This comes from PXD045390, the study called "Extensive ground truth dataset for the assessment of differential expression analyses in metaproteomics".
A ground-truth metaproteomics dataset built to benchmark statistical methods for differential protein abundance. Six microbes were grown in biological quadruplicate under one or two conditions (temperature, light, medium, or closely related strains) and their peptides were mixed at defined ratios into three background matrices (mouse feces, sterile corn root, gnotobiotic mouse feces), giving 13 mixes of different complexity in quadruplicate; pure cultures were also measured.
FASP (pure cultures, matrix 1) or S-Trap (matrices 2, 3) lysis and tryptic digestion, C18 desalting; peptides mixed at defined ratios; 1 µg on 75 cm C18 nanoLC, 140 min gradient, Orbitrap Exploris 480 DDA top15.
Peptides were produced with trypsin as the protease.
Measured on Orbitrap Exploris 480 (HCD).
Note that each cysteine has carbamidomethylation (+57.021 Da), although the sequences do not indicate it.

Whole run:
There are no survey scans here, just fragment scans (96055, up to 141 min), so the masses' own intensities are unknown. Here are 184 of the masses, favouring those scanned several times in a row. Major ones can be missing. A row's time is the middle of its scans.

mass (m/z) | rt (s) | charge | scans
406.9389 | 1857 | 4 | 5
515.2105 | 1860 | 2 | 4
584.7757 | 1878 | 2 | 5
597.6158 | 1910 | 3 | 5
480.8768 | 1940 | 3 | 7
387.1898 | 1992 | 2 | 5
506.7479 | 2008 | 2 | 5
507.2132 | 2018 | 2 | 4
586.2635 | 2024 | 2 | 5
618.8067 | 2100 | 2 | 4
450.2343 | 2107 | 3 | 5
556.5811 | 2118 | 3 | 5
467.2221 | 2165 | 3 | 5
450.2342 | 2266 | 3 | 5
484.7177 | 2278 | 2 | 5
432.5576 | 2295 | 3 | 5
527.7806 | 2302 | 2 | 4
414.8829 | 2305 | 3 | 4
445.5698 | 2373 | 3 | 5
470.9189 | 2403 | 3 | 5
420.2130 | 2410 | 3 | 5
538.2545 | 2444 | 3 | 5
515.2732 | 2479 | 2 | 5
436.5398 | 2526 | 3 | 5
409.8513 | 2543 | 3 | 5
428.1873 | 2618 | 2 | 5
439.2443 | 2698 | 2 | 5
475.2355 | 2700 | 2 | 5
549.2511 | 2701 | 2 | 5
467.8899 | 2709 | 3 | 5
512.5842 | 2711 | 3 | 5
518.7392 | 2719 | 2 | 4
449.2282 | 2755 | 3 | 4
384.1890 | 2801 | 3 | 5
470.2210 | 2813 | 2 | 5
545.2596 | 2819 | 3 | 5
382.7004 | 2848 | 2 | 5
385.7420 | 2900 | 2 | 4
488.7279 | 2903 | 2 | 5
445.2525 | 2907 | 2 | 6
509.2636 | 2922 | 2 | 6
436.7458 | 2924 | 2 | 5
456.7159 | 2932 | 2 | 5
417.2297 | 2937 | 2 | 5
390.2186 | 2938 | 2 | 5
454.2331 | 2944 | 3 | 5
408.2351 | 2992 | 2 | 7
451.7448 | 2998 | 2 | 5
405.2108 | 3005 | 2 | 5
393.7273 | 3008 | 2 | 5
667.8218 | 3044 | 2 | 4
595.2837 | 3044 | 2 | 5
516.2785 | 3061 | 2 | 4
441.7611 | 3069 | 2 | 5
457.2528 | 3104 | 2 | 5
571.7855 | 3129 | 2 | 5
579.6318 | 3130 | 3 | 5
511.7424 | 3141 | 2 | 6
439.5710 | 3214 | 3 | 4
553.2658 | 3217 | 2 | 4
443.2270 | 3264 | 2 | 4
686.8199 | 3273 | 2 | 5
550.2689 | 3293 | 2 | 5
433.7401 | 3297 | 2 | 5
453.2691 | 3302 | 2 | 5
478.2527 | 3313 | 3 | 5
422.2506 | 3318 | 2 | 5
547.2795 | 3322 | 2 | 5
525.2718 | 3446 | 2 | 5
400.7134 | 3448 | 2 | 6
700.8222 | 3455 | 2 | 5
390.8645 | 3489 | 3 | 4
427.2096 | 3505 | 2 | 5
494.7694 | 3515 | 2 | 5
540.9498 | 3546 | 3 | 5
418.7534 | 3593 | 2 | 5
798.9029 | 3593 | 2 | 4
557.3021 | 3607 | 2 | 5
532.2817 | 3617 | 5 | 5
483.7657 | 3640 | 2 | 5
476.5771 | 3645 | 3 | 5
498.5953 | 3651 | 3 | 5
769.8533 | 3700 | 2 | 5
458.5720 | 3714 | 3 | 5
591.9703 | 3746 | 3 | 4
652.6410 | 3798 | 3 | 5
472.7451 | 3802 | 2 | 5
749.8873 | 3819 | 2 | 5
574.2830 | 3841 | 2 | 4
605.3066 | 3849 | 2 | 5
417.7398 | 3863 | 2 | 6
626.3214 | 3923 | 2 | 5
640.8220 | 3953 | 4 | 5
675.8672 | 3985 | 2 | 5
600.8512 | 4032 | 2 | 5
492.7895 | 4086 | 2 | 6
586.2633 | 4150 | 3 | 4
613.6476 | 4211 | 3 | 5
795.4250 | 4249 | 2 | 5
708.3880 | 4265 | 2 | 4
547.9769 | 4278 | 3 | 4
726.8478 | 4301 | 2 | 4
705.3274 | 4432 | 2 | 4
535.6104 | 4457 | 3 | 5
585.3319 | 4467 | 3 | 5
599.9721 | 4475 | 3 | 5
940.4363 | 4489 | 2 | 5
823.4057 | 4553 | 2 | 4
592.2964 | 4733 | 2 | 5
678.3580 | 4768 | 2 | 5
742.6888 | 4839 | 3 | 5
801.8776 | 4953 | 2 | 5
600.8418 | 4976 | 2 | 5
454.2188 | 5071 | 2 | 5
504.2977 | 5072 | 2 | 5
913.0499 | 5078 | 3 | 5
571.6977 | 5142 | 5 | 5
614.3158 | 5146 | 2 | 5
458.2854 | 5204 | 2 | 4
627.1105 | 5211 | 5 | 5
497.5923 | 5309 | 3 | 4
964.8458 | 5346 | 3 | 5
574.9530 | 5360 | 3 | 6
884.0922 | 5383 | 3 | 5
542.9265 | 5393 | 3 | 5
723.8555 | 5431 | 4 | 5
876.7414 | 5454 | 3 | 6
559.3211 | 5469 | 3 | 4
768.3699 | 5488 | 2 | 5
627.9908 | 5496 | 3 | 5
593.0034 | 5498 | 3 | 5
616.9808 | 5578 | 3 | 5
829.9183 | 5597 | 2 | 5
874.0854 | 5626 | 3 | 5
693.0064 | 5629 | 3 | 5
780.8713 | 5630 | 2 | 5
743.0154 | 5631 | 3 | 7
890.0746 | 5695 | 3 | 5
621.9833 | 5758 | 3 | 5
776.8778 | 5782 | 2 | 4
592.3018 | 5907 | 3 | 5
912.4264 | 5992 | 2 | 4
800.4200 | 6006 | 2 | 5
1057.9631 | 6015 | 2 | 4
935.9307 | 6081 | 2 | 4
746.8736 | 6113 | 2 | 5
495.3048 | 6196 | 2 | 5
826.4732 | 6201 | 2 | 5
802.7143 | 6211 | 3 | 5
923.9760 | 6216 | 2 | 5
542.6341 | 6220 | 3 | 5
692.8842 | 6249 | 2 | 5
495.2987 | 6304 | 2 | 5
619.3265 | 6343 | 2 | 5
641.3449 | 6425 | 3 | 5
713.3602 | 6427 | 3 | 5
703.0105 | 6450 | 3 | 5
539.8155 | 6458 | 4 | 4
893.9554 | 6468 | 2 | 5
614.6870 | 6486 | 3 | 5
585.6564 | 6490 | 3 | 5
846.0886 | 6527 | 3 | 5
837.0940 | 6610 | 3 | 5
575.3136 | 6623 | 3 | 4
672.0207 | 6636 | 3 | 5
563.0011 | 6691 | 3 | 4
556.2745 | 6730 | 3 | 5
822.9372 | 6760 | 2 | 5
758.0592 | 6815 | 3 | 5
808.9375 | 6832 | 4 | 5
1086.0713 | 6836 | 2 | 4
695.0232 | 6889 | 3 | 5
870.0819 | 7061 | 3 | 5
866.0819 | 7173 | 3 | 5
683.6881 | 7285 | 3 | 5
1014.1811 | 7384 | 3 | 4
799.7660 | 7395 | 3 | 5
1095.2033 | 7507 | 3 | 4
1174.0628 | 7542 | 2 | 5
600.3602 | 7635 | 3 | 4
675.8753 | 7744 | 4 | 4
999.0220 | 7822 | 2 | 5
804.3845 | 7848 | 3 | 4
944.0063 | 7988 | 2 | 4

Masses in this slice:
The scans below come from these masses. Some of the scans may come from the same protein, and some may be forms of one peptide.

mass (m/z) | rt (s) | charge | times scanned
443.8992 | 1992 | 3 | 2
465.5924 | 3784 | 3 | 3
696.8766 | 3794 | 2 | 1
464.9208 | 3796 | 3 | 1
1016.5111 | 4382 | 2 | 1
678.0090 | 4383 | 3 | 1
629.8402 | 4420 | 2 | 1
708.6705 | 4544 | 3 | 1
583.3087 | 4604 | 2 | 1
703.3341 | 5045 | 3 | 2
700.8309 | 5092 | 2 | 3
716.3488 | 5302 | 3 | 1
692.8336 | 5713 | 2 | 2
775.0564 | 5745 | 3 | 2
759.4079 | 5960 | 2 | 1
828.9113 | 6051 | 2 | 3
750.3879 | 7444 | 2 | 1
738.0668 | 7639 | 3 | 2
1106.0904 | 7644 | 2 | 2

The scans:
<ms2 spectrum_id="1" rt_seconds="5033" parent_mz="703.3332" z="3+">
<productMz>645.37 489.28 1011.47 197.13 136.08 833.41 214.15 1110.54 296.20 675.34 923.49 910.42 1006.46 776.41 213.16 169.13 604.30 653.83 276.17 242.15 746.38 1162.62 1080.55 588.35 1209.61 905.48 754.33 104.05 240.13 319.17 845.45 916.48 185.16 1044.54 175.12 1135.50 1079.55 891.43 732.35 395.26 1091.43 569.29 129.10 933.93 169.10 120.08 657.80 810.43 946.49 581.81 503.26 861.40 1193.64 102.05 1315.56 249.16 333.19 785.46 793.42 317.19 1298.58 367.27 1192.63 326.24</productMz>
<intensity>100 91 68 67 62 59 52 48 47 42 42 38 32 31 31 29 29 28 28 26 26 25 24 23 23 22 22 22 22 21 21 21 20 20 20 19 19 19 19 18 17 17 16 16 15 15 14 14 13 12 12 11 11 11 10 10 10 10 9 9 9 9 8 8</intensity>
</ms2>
Proposed peptide: QLPKDDIYEDDMGVGLGSR - 99%
Peaks accounted for: 175.12 y1, 319.17 y3, 489.28 y5, 588.35 y6, 645.37 y7, 776.41 y8, 891.43 y9, 1006.46 y10, 1135.50 y11, 1298.58 y12, 933.93 y17 2+, 242.15 b2, 810.43 b7, 793.42 b7-NH3, 1315.56 b11-NH3, 657.80 b11-H2O 2+, 214.15 a2, 569.29 int. PKDDI, 732.35 int. PKDDIY, 102.05 Imm-E, 104.05 Imm-M, 136.08 Imm-Y
Probable co-eluting peptide: NGILHTSTVPAAISAATADAAR [z=3] - 317.19 y3, 503.26 y5, 604.30 y6, 675.34 y7, 746.38 y8, 833.41 y9, 923.49 b9, 946.49 y10, 1162.62 b12

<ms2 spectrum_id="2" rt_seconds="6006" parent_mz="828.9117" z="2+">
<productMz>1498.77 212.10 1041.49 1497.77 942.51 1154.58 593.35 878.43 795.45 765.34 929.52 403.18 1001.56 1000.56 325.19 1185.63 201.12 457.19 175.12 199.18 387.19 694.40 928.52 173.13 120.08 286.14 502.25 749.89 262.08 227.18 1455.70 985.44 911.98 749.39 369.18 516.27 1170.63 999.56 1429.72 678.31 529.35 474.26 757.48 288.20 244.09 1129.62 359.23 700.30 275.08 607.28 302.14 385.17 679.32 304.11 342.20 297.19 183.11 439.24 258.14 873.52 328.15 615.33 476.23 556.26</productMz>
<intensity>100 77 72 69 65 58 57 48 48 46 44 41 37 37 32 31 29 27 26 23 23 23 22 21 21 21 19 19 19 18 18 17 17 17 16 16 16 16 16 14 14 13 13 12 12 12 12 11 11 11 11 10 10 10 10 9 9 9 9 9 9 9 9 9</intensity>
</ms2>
Proposed peptide: no confident match
Some peaks fit a peptide that may have been co-isolated: VTSDVLYLSAMEEAK [z=2] - 201.12 b2, 403.18 b4, 476.23 y4, 502.25 b5, 607.28 y5, 615.33 b6, 678.31 y6, 765.34 y7, 878.43 y8, 1041.49 y9, 1154.58 y10, 1455.70 y13

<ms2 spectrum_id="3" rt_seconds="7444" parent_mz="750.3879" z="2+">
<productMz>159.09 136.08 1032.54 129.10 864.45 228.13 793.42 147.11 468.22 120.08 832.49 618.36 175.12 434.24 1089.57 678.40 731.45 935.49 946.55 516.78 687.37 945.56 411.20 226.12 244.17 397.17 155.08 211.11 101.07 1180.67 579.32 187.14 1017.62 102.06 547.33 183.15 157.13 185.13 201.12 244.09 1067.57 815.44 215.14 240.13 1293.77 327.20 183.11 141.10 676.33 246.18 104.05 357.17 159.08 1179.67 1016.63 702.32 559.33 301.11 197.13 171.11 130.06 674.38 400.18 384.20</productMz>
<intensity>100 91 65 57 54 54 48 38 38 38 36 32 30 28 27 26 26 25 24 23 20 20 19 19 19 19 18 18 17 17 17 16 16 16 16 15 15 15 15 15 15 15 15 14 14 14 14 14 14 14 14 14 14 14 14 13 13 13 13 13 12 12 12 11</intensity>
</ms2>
Proposed peptide: (pyro)-QIWGPAADVQYLR - 99%
Peaks accounted for: 175.12 y1, 579.32 y4, 678.40 y5, 793.42 y6, 864.45 y7, 935.49 y8, 1032.54 y9, 516.78 y9 2+, 1089.57 y10, 411.20 b3, 468.22 b4, 434.24 y3-NH3, 197.13 a2, 226.12 int. GPA, 240.13 int. PAA, 101.07 Imm-Q, 136.08 Imm-Y, 159.09 Imm-W
Probable co-eluting peptide: INEGVDPTKLYALTLAIGMVK [z=3] - 147.11 y1, 228.13 b2, 246.18 y2, 357.17 b3, 547.33 y5, 618.36 y6, 731.45 y7, 832.49 y8, 1067.57 b10, 1179.67 y11

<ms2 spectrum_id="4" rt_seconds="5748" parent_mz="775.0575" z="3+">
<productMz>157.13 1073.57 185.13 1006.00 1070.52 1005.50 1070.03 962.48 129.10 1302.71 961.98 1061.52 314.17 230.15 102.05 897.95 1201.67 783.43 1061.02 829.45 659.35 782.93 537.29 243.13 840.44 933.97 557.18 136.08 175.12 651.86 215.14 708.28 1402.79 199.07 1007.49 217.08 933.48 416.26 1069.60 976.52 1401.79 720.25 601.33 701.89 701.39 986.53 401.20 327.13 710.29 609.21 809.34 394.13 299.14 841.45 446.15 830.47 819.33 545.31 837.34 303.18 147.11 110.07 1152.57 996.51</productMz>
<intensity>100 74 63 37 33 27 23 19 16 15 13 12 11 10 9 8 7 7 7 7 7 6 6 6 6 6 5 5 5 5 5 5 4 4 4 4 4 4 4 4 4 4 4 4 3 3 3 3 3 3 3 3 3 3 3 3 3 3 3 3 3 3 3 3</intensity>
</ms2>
Proposed peptide: ALESGADDYVTKPFGINELGAR - 99%
Peaks accounted for: 175.12 y1, 303.18 y3, 416.26 y4, 545.31 y5, 659.35 y6, 829.45 y8, 976.52 y9, 1073.57 y10, 537.29 y10 2+, 1201.67 y11, 601.33 y11 2+, 1302.71 y12, 651.86 y12 2+, 1401.79 y13, 701.39 y13 2+, 782.93 y14 2+, 840.44 y15 2+, 897.95 y16 2+, 933.48 y17 2+, 961.98 y18 2+, 1005.50 y19 2+, 185.13 b2, 314.17 b3, 401.20 b4, 1061.02 y20-H2O 2+, 1061.52 y20-NH3 2+, 157.13 a2, 199.07 int. ES-H2O, 215.14 int. LE-CO, 217.08 int. ES, 230.15 int. TK, 243.13 int. LE, 394.13 int. DDY, 102.05 Imm-E, 136.08 Imm-Y, 783.43 y14 2+ isotope, 962.48 y18 2+ isotope, 1006.00 y19 2+ isotope, 1402.79 y13 isotope

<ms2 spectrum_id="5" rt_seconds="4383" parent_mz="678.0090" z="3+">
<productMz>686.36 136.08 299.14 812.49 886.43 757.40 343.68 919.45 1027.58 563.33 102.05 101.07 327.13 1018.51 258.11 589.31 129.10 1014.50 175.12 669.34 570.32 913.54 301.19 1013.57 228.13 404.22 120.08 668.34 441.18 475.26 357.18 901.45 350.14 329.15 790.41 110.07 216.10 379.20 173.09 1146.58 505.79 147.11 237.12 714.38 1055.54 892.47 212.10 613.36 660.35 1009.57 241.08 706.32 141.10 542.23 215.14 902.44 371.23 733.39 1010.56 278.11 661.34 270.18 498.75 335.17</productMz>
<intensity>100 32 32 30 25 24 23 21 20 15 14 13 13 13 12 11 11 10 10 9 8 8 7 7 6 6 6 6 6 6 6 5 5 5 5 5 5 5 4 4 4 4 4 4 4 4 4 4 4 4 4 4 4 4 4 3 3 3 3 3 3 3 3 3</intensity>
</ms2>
Proposed peptide: VGLTAQGYEVQEAPNASAAR - 99%
Peaks accounted for: 175.12 y1, 404.22 y4, 475.26 y5, 589.31 y6, 686.36 y7, 343.68 y7 2+, 757.40 y8, 379.20 y8 2+, 886.43 y9, 1014.50 y10, 270.18 b3, 371.23 b4, 570.32 b6, 790.41 b8, 919.45 b9, 1018.51 b10, 1146.58 b11, 668.34 y7-H2O, 669.34 y7-NH3, 335.17 y7-NH3 2+, 498.75 y10-H2O 2+, 901.45 b9-H2O, 129.10 a2, 173.09 int. TA, 212.10 int. PN, 215.14 int. LT, 228.13 int. VQ, 258.11 int. QE, 329.15 int. QEA, 350.14 int. GYE, 357.18 int. EVQ, 101.07 Imm-Q, 102.05 Imm-E, 136.08 Imm-Y
Probable co-eluting peptide: YYNTPSTLIGPK [z=2] - 147.11 y1, 301.19 y3, 327.13 b2, 441.18 b3, 542.23 b4, 812.49 y8, 913.54 y9, 1027.58 y10

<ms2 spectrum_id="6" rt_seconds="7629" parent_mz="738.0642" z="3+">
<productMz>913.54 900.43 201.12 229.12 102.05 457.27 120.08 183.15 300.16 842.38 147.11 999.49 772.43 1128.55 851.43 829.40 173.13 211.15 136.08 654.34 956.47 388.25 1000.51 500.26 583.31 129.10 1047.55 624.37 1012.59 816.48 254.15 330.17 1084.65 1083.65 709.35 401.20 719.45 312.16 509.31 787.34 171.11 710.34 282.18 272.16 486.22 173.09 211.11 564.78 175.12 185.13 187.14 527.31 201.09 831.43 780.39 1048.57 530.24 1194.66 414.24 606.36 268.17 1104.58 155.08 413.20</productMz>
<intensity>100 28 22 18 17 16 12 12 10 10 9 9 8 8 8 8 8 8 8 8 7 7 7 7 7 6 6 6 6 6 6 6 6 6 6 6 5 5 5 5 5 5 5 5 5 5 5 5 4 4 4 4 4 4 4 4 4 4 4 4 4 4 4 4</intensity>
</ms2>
Proposed peptide: VTAEEIDAAVEAVPSEVLGALK via the M+1 peak - 99%
Peaks accounted for: 147.11 y1, 388.25 y4, 816.48 y8, 913.54 y9, 457.27 y9 2+, 1012.59 y10, 1083.65 y11, 201.12 b2, 272.16 b3, 401.20 b4, 530.24 b5, 829.40 b8, 900.43 b9, 999.49 b10, 1128.55 b11, 129.10 y1-H2O, 1194.66 y12-H2O, 1047.55 y21-H2O 2+, 254.15 b3-H2O, 173.13 a2, 155.08 int. TA-H2O, 171.11 int. AV, 173.09 int. TA, 185.13 int. AL, 201.09 int. AE, 229.12 int. ID, 268.17 int. AVP, 300.16 int. IDA, 413.20 int. VPSE, 583.31 int. PSEVLG, 102.05 Imm-E, 1084.65 y11 isotope

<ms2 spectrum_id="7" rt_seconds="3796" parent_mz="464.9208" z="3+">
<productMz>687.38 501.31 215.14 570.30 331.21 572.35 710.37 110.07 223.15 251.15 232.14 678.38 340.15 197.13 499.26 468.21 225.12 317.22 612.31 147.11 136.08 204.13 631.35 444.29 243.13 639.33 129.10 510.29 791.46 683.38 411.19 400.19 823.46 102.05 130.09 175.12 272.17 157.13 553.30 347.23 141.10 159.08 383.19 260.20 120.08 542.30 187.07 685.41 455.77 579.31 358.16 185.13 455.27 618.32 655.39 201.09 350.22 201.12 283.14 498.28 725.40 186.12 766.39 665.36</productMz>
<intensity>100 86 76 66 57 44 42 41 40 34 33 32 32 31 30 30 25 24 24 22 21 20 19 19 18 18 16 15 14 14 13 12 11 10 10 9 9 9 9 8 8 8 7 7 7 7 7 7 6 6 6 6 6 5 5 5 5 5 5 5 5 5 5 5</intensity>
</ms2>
Proposed peptide: ARGDVALAEYSLK - 99%
Peaks accounted for: 147.11 y1, 260.20 y2, 347.23 y3, 510.29 y4, 639.33 y5, 710.37 y6, 823.46 y7, 400.19 b4, 499.26 b5, 570.30 b6, 683.38 b7, 129.10 y1-H2O, 130.09 y1-NH3, 665.36 b7-H2O, 542.30 a6, 655.39 a7, 102.05 Imm-E, 136.08 Imm-Y
Probable co-eluting peptide: ELDAGIVGR [z=2] - 175.12 y1, 232.14 y2, 243.13 b2, 331.21 y3, 358.16 b3, 444.29 y4, 501.31 y5, 572.35 y6, 687.38 y7

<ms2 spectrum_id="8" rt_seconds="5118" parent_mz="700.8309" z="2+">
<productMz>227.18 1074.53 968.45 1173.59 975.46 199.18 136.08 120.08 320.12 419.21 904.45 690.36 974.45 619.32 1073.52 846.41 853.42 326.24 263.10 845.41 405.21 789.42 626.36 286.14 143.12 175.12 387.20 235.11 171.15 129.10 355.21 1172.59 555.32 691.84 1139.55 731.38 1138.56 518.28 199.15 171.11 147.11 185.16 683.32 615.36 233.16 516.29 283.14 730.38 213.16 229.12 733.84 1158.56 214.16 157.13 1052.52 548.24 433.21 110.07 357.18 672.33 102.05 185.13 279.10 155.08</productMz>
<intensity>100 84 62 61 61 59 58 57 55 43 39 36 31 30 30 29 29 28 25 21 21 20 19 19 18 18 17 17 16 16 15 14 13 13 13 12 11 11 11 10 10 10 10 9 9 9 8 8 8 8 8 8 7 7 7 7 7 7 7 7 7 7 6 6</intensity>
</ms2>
Proposed peptide: FDGIDYATVPM(ox)R - 99%
Peaks accounted for: 175.12 y1, 419.21 y3, 518.28 y4, 619.32 y5, 690.36 y6, 853.42 y7, 968.45 y8, 1138.56 y10, 263.10 b2, 320.12 b3, 433.21 b4, 548.24 b5, 355.21 y3-CH4SO, 555.32 y5-CH4SO, 626.36 y6-CH4SO, 789.42 y7-CH4SO, 904.45 y8-CH4SO, 235.11 a2, 405.21 a4, 286.14 int. DGI, 120.08 Imm-F, 136.08 Imm-Y
Probable co-eluting peptide: ILVVEDDVNLNR [z=2] - 227.18 b2, 326.24 b3, 615.36 y5, 730.38 y6, 845.41 y7, 974.45 y8, 1073.52 y9, 1172.59 y10

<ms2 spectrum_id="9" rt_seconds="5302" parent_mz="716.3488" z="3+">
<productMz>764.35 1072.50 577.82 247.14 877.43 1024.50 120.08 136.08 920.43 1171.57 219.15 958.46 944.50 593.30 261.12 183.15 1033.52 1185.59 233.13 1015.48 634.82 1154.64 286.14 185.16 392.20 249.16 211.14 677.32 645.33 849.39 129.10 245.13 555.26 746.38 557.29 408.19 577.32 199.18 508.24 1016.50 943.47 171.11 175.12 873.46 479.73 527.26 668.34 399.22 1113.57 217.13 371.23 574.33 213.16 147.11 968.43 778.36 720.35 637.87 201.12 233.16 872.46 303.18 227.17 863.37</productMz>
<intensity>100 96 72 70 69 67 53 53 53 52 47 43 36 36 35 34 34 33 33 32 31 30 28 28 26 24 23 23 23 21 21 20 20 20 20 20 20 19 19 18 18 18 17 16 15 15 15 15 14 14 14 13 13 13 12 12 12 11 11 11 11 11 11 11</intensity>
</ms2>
Proposed peptide: unidentified

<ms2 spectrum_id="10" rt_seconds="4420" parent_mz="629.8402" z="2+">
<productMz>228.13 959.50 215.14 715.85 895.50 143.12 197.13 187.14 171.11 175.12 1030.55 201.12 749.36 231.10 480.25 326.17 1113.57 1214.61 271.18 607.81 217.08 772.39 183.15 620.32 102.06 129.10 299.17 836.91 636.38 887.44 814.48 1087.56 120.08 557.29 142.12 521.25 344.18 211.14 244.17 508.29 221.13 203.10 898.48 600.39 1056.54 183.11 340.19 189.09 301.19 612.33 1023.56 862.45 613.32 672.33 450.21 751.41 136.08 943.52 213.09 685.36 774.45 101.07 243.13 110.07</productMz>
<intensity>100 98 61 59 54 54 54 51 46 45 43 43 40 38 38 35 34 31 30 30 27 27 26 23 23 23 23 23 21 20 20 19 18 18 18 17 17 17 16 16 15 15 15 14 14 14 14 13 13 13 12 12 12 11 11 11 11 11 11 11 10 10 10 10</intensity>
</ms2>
Proposed peptide: AVGAPIEVAGM(ox)AR via the M+1 peak - 90%
Peaks accounted for: 175.12 y1, 450.21 y4, 521.25 y5, 620.32 y6, 749.36 y7, 862.45 y8, 959.50 y9, 480.25 y9 2+, 1087.56 y11, 171.11 b2, 228.13 b3, 299.17 b4, 685.36 y7-CH4SO, 895.50 y9-CH4SO, 1023.56 y11-CH4SO, 143.12 a2, 271.18 a4, 340.19 int. PIE, 102.06 Imm-E
Probable co-eluting peptide: ITEISETGGTFDKGYLR [z=3] - 215.14 b2, 344.18 b3, 508.29 y4, 636.38 y5, 751.41 y6, 898.48 y7, 1113.57 y10, 1214.61 y11

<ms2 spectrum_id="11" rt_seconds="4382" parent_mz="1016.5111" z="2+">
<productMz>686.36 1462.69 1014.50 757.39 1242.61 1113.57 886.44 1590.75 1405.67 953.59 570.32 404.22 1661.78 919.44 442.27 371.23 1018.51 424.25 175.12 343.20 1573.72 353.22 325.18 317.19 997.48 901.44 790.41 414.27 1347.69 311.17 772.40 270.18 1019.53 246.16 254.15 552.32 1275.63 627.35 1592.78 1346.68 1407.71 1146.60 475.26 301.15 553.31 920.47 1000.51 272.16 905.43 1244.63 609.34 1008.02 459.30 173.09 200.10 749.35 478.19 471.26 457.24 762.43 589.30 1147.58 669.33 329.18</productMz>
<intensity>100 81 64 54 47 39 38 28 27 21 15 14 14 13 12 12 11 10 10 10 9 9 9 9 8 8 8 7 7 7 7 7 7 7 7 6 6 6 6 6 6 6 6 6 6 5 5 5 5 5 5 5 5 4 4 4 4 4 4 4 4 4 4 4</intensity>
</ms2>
The same neutral mass as scan 5, in a different charge state and at about the same time. Shared peaks include that scan's y1, y4, y5, y6, y7, y8, y9 and y10.
Proposed peptide: VGLTAQGYEVQEAPNASAAR - 99%
Peaks accounted for: 175.12 y1, 246.16 y2, 317.19 y3, 404.22 y4, 475.26 y5, 589.30 y6, 686.36 y7, 757.39 y8, 886.44 y9, 1014.50 y10, 1113.57 y11, 1242.61 y12, 1405.67 y13, 1462.69 y14, 1590.75 y15, 1661.78 y16, 270.18 b3, 371.23 b4, 442.27 b5, 570.32 b6, 627.35 b7, 790.41 b8, 919.44 b9, 1018.51 b10, 1146.60 b11, 1275.63 b12, 1346.68 b13, 669.33 y7-NH3, 997.48 y10-NH3, 1573.72 y15-NH3, 353.22 b4-H2O, 424.25 b5-H2O, 552.32 b6-H2O, 553.31 b6-NH3, 609.34 b7-H2O, 772.40 b8-H2O, 901.44 b9-H2O, 1000.51 b10-H2O, 414.27 a5, 173.09 int. TA, 200.10 int. AQ, 254.15 int. GLT-H2O, 272.16 int. GLT, 301.15 int. TAQ, 343.20 int. GLTA, 478.19 int. QGYE, 1347.69 b13 isotope

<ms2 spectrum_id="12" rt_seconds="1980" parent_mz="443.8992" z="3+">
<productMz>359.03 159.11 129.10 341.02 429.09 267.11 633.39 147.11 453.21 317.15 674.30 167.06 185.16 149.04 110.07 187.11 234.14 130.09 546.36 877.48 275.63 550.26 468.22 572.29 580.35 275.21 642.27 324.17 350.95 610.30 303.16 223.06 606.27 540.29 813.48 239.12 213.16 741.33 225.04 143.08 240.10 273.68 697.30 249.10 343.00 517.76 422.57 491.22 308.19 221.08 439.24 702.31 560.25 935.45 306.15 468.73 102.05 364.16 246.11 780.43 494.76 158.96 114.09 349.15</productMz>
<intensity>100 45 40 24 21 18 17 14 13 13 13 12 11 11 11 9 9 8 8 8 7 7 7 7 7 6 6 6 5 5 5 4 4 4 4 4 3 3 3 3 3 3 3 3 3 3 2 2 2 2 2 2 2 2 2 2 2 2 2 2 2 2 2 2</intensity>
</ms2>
Proposed peptide: no confident match

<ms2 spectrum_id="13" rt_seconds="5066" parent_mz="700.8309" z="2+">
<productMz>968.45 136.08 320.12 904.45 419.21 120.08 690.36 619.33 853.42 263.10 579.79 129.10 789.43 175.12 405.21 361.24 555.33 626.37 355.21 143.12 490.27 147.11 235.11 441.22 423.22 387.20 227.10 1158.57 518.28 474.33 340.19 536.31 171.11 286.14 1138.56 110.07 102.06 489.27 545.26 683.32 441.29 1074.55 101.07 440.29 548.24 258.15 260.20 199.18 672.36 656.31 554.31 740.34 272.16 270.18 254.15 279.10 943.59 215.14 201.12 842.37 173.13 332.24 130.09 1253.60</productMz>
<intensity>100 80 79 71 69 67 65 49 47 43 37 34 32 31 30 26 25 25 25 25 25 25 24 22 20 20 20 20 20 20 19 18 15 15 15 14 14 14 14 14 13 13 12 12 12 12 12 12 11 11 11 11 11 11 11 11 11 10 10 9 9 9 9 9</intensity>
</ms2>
Same precursor as scan 8. Shared peaks include that scan's y1, y3, y4, y5, y6, y7, y8 and y10.
Proposed peptide: FDGIDYATVPM(ox)R - 99%
Peaks accounted for: 175.12 y1, 419.21 y3, 518.28 y4, 619.33 y5, 690.36 y6, 853.42 y7, 968.45 y8, 1138.56 y10, 263.10 b2, 320.12 b3, 548.24 b5, 355.21 y3-CH4SO, 555.33 y5-CH4SO, 626.37 y6-CH4SO, 789.43 y7-CH4SO, 904.45 y8-CH4SO, 235.11 a2, 143.12 int. GI-CO, 171.11 int. GI, 173.13 int. TV-CO, 201.12 int. TV, 279.10 int. DY, 286.14 int. DGI, 120.08 Imm-F, 136.08 Imm-Y

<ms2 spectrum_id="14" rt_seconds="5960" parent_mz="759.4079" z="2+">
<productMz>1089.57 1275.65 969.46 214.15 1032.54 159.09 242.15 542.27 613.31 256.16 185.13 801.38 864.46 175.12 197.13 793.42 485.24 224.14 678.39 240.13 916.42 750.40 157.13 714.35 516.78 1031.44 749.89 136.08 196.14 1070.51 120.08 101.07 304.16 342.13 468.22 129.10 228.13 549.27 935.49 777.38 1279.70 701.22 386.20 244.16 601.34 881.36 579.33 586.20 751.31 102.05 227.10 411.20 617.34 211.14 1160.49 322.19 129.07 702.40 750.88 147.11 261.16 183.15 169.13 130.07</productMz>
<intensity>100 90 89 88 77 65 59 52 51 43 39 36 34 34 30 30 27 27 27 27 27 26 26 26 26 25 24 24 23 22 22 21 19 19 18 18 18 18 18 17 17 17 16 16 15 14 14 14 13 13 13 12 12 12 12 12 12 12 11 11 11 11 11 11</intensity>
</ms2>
Proposed peptide: QIWGPAADVQYLR via the M+1 peak - 90%
Peaks accounted for: 175.12 y1, 579.33 y4, 678.39 y5, 793.42 y6, 864.46 y7, 935.49 y8, 1032.54 y9, 516.78 y9 2+, 1089.57 y10, 1275.65 y11, 242.15 b2, 224.14 b2-H2O, 411.20 b3-NH3, 468.22 b4-NH3, 101.07 a1, 214.15 a2, 749.89 precursor-H2O 2+, 228.13 int. VQ, 240.13 int. PAA, 136.08 Imm-Y, 159.09 Imm-W, 750.40 precursor-H2O 2+ isotope

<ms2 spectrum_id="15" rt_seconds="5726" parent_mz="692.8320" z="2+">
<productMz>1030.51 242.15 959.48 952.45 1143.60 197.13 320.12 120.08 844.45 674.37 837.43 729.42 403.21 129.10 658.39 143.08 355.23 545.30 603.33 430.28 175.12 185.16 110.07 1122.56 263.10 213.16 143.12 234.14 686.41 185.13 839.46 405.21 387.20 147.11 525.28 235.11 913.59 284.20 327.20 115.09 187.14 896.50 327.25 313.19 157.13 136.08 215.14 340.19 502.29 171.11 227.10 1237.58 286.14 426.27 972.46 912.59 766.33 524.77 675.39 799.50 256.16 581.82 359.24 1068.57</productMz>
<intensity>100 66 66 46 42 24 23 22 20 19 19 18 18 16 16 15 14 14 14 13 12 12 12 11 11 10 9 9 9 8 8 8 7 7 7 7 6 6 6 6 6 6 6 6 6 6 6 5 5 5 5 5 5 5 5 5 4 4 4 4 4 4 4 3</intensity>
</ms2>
Compared with scan 8, this peptide measures about 16.00 Da lighter. The peaks in common include that scan's b2, b3 and y1. Shifted by that mass: that scan's y3 to 403.21, y5 to 603.33, y6 to 674.37, y7 to 837.43, y8 to 952.45.
Proposed peptide: FDGIDYATVPMR - 99%
Peaks accounted for: 175.12 y1, 403.21 y3, 603.33 y5, 674.37 y6, 837.43 y7, 952.45 y8, 1122.56 y10, 1237.58 y11, 263.10 b2, 320.12 b3, 235.11 a2, 286.14 int. DGI, 120.08 Imm-F, 136.08 Imm-Y
Probable co-eluting peptide: AAVLADDALDAAIR [z=2] - 143.08 b2, 242.15 b3, 355.23 b4, 359.24 y3, 426.27 b5, 430.28 y4, 545.30 y5, 658.39 y6, 729.42 y7, 844.45 y8, 959.48 y9, 1030.51 y10, 1143.60 y11

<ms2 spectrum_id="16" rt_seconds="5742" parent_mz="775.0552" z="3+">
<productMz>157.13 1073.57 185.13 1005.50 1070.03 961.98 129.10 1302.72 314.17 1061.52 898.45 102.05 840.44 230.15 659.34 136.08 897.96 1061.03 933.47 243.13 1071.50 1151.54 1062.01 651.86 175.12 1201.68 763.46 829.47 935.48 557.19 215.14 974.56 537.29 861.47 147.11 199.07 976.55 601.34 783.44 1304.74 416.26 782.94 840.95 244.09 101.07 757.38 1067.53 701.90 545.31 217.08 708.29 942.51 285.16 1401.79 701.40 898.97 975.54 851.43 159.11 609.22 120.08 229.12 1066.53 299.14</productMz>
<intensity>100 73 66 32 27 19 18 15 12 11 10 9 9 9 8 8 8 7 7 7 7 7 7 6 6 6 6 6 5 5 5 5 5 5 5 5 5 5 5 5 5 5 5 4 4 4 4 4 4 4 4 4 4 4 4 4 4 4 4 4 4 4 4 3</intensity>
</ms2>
The same precursor as scan 4 and at about the same time. Shared peaks include scan 4's y13, y13 2+, y14 2+, y15 2+, y16 2+, y17 2+, y18 2+ and y19 2+.
Proposed peptide: ALESGADDYVTKPFGINELGAR - 99%
Peaks accounted for: 175.12 y1, 416.26 y4, 545.31 y5, 659.34 y6, 829.47 y8, 1073.57 y10, 537.29 y10 2+, 1201.68 y11, 601.34 y11 2+, 1302.72 y12, 651.86 y12 2+, 1401.79 y13, 701.40 y13 2+, 782.94 y14 2+, 840.44 y15 2+, 897.96 y16 2+, 933.47 y17 2+, 961.98 y18 2+, 1005.50 y19 2+, 1070.03 y20 2+, 185.13 b2, 314.17 b3, 1061.03 y20-H2O 2+, 1061.52 y20-NH3 2+, 1066.53 b21-NH3 2+, 157.13 a2, 199.07 int. ES-H2O, 215.14 int. LE-CO, 217.08 int. ES, 230.15 int. TK, 243.13 int. LE, 244.09 int. NE, 285.16 int. GIN, 102.05 Imm-E, 120.08 Imm-F, 136.08 Imm-Y, 701.90 y13 2+ isotope, 783.44 y14 2+ isotope, 898.45 y16 2+ isotope

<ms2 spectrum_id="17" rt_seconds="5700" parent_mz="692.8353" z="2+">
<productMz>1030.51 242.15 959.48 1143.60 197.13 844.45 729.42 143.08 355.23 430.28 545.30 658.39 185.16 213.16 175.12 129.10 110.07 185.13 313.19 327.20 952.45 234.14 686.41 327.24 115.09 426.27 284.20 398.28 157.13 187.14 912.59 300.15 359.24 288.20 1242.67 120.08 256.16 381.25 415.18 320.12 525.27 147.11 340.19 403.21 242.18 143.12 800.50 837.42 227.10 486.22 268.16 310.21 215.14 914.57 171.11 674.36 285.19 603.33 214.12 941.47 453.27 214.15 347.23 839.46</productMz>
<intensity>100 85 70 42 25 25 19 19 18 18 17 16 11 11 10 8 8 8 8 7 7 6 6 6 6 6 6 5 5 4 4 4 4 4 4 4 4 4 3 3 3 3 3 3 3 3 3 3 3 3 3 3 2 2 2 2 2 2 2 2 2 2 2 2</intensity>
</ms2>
Same precursor as scan 15 and at about the same time. Shared peaks include scan 15's b3, y1, y3, y5, y6, y7 and y8.
Proposed peptide: FDGIDYATVPMR - 90%
Peaks accounted for: 175.12 y1, 403.21 y3, 603.33 y5, 674.36 y6, 837.42 y7, 952.45 y8, 320.12 b3, 120.08 Imm-F
Probable co-eluting peptide: AAVLADDALDAAIR [z=2] - 143.08 b2, 242.15 b3, 288.20 y2, 355.23 b4, 359.24 y3, 426.27 b5, 430.28 y4, 545.30 y5, 658.39 y6, 729.42 y7, 844.45 y8, 959.48 y9, 1030.51 y10, 1143.60 y11, 1242.67 y12

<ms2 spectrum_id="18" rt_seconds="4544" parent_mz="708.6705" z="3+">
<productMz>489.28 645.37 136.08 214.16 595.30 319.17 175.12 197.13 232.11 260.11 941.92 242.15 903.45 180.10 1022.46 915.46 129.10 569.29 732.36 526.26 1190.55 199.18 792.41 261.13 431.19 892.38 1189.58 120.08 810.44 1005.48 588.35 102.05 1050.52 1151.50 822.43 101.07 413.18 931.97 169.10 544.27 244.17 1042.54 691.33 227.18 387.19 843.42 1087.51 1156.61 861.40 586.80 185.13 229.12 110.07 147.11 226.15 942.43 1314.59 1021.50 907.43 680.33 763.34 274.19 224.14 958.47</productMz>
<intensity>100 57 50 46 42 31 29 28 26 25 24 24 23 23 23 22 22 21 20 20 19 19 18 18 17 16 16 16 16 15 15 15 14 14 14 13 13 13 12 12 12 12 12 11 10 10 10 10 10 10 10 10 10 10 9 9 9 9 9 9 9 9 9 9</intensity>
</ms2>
Against scan 1, this peptide measures about 16.01 Da heavier. Recurring here: that scan's b2, b7, y1, y3, y5, y6 and y7. Moved by the same mass, divided by the ion's charge: that scan's y8 to 792.41, y9 to 907.43, y10 to 1022.46, y11 to 1151.50, y17 2+ to 941.92.
Proposed peptide: QLPKDDIYEDDM(ox)GVGLGSR - 99%
Peaks accounted for: 175.12 y1, 319.17 y3, 489.28 y5, 588.35 y6, 645.37 y7, 792.41 y8, 907.43 y9, 1022.46 y10, 1151.50 y11, 941.92 y17 2+, 242.15 b2, 810.44 b7, 1087.51 y11-CH4SO, 224.14 b2-H2O, 680.33 b6-NH3, 1314.59 b11-H2O, 101.07 a1, 214.16 a2, 226.15 int. PK, 229.12 int. DI, 569.29 int. PKDDI, 102.05 Imm-E, 136.08 Imm-Y

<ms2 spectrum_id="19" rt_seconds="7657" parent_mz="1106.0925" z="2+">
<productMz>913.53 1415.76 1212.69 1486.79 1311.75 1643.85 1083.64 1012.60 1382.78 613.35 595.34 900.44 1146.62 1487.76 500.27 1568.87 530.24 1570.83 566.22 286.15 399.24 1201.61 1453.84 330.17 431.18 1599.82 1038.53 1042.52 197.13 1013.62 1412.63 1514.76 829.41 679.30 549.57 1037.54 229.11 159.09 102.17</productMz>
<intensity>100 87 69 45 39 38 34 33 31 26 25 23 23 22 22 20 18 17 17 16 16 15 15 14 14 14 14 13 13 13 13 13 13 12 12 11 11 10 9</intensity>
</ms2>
Proposed peptide: VTAEEIDAAVEAVPSEVLGALK - 90%
Peaks accounted for: 913.53 y9, 1012.60 y10, 1083.64 y11, 1212.69 y12, 1311.75 y13, 1382.78 y14, 1453.84 y15, 1568.87 y16, 530.24 b5, 900.44 b9, 197.13 int. VP, 431.18 int. TAEE

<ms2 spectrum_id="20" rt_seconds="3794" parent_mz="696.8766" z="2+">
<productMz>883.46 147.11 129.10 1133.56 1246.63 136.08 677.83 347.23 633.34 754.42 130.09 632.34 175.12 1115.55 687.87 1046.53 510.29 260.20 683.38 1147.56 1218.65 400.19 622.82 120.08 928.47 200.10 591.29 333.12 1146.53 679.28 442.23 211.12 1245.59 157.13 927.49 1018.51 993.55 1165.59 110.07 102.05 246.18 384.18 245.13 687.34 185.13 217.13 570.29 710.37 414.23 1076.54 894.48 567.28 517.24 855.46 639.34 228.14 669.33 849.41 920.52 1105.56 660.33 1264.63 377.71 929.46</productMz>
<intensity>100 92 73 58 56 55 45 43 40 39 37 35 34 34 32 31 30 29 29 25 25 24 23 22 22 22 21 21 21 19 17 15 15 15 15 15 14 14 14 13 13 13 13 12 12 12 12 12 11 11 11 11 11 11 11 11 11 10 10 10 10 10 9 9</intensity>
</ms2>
The same neutral mass as scan 7, at another charge and at about the same time. Recurring here: that scan's b6, b7, y1, y2, y3, y4, y5 and y6.
Proposed peptide: ARGDVALAEYSLK - 99%
Peaks accounted for: 147.11 y1, 260.20 y2, 347.23 y3, 510.29 y4, 639.34 y5, 710.37 y6, 894.48 y8, 993.55 y9, 1165.59 y11, 228.14 b2, 400.19 b4, 570.29 b6, 683.38 b7, 754.42 b8, 377.71 b8 2+, 883.46 b9, 442.23 b9 2+, 1046.53 b10, 1133.56 b11, 567.28 b11 2+, 1246.63 b12, 129.10 y1-H2O, 130.09 y1-NH3, 211.12 b2-NH3, 1115.55 b11-H2O, 855.46 a9, 1105.56 a11, 687.87 precursor-H2O 2+, 157.13 int. AL-CO, 185.13 int. AL, 102.05 Imm-E, 136.08 Imm-Y

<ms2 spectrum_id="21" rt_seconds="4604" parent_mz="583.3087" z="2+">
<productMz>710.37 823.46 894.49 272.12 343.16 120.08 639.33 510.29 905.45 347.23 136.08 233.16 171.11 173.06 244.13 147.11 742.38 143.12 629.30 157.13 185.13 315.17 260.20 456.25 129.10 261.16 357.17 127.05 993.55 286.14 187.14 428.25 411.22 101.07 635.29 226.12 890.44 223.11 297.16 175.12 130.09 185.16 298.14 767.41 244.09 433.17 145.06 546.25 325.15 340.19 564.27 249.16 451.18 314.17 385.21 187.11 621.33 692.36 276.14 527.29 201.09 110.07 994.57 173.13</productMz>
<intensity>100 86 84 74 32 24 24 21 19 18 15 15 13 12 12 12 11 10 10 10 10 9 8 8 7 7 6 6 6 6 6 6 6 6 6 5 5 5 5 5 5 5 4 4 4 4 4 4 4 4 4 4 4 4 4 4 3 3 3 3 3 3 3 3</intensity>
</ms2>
Relative to scan 20, this peptide measures about 227.14 Da lighter. The peaks in common include scan 20's y1, y2, y3, y4, y5, y6 and y8. Shifted by that mass: that scan's b4 to 173.06 (b2 here), b6 to 343.16 (b4 here), b7 to 456.25 (b5 here), b8 to 527.29 (b6 here).
Proposed peptide: GDVALAEYSLK - 99%
Peaks accounted for: 147.11 y1, 260.20 y2, 347.23 y3, 510.29 y4, 639.33 y5, 710.37 y6, 823.46 y7, 894.49 y8, 173.06 b2, 272.12 b3, 343.16 b4, 456.25 b5, 527.29 b6, 129.10 y1-H2O, 130.09 y1-NH3, 621.33 y5-H2O, 692.36 y6-H2O, 325.15 b4-H2O, 145.06 a2, 244.13 a3, 315.17 a4, 143.12 int. VA-CO, 157.13 int. AL-CO, 171.11 int. VA, 185.13 int. AL, 201.09 int. AE, 286.14 int. DVA, 314.17 int. LAE, 385.21 int. ALAE, 451.18 int. AEYS, 136.08 Imm-Y

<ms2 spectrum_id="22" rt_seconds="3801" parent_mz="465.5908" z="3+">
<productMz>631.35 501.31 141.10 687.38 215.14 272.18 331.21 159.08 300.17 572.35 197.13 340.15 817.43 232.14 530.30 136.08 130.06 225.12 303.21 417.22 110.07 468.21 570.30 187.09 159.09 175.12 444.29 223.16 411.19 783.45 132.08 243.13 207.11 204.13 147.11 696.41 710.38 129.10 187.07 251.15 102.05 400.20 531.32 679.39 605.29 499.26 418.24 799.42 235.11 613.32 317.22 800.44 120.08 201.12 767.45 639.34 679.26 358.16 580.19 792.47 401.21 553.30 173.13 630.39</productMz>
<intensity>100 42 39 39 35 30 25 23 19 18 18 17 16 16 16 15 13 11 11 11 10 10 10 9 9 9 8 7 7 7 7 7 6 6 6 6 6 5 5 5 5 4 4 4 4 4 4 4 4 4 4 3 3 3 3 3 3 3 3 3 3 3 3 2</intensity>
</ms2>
Proposed peptide: ARGDVALAEYSLK via the M+2 peak - 70%; or something else - 30%
Peaks accounted for: 147.11 y1, 639.34 y5, 710.38 y6, 400.20 b4, 499.26 b5, 570.30 b6, 129.10 y1-H2O, 102.05 Imm-E, 136.08 Imm-Y

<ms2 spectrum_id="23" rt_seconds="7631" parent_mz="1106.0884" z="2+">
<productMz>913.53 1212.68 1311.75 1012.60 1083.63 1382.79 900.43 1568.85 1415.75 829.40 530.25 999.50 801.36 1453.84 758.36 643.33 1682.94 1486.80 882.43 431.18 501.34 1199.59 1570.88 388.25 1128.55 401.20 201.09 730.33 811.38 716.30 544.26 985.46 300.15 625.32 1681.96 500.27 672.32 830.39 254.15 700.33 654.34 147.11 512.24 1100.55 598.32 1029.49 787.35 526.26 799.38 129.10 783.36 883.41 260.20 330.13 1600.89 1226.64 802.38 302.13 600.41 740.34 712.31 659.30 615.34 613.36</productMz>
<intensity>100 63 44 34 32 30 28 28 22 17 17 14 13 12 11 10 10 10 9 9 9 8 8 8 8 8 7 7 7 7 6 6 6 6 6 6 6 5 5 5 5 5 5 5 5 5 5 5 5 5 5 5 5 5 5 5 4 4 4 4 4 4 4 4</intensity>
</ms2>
The same precursor as scan 19 and at about the same time. Recurring here: scan 19's y9, y10, y11, y12, y13, y14, y15 and y16.
Proposed peptide: VTAEEIDAAVEAVPSEVLGALK - 99%
Peaks accounted for: 147.11 y1, 260.20 y2, 388.25 y4, 501.34 y5, 600.41 y6, 913.53 y9, 1012.60 y10, 1083.63 y11, 1212.68 y12, 1311.75 y13, 1382.79 y14, 1453.84 y15, 1568.85 y16, 401.20 b4, 530.25 b5, 643.33 b6, 758.36 b7, 829.40 b8, 900.43 b9, 999.50 b10, 1128.55 b11, 1199.59 b12, 129.10 y1-H2O, 254.15 b3-H2O, 512.24 b5-H2O, 625.32 b6-H2O, 740.34 b7-H2O, 811.38 b8-H2O, 882.43 b9-H2O, 615.34 a6, 1100.55 a11, 201.09 int. AE, 300.15 int. IDA, 302.13 int. TAE, 431.18 int. TAEE

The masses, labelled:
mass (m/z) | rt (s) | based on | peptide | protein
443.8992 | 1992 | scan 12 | unknown | -
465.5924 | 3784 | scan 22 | ARGDVALAEYSLK via the M+2 peak (uncertain) | hisD, if the peptide is right
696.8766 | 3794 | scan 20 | ARGDVALAEYSLK | hisD
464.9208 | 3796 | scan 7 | ARGDVALAEYSLK | hisD
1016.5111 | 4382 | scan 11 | VGLTAQGYEVQEAPNASAAR | kdpE
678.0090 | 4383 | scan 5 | VGLTAQGYEVQEAPNASAAR | kdpE
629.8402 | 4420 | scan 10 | AVGAPIEVAGM(ox)AR via the M+1 peak | tsf
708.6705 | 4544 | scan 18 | QLPKDDIYEDDM(ox)GVGLGSR | hisD
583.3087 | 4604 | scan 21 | GDVALAEYSLK | hisD
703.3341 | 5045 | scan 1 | QLPKDDIYEDDMGVGLGSR | hisD
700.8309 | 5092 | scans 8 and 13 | FDGIDYATVPM(ox)R | hisD
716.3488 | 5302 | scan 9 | unknown | -
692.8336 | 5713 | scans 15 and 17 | FDGIDYATVPMR | hisD
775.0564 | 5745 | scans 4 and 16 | ALESGADDYVTKPFGINELGAR | kdpE
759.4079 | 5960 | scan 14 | QIWGPAADVQYLR via the M+1 peak | kdpE
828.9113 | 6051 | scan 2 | unknown | -
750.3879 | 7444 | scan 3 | (pyro)-QIWGPAADVQYLR | kdpE
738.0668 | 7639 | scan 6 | VTAEEIDAAVEAVPSEVLGALK via the M+1 peak | hisD
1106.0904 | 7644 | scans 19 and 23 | VTAEEIDAAVEAVPSEVLGALK | hisD

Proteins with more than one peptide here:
- Scans 1, 6, 7, 8, 13, 15, 17, 18, 19, 20, 21 and 23: 5 peptides of Histidinol dehydrogenase (hisD, Q1MLP6, Rhizobium johnstonii). These scans cover residues 43-89 and 102-120 of its 432 residues. Scan 22 may belong here too.
- Scans 3, 4, 5, 11, 14 and 16: 3 peptides of Kdp operon transcriptional regulatory protein (kdpE, Q1M609, Rhizobium johnstonii). These scans cover residues 23-42, 95-116 and 184-196 of its 230 residues.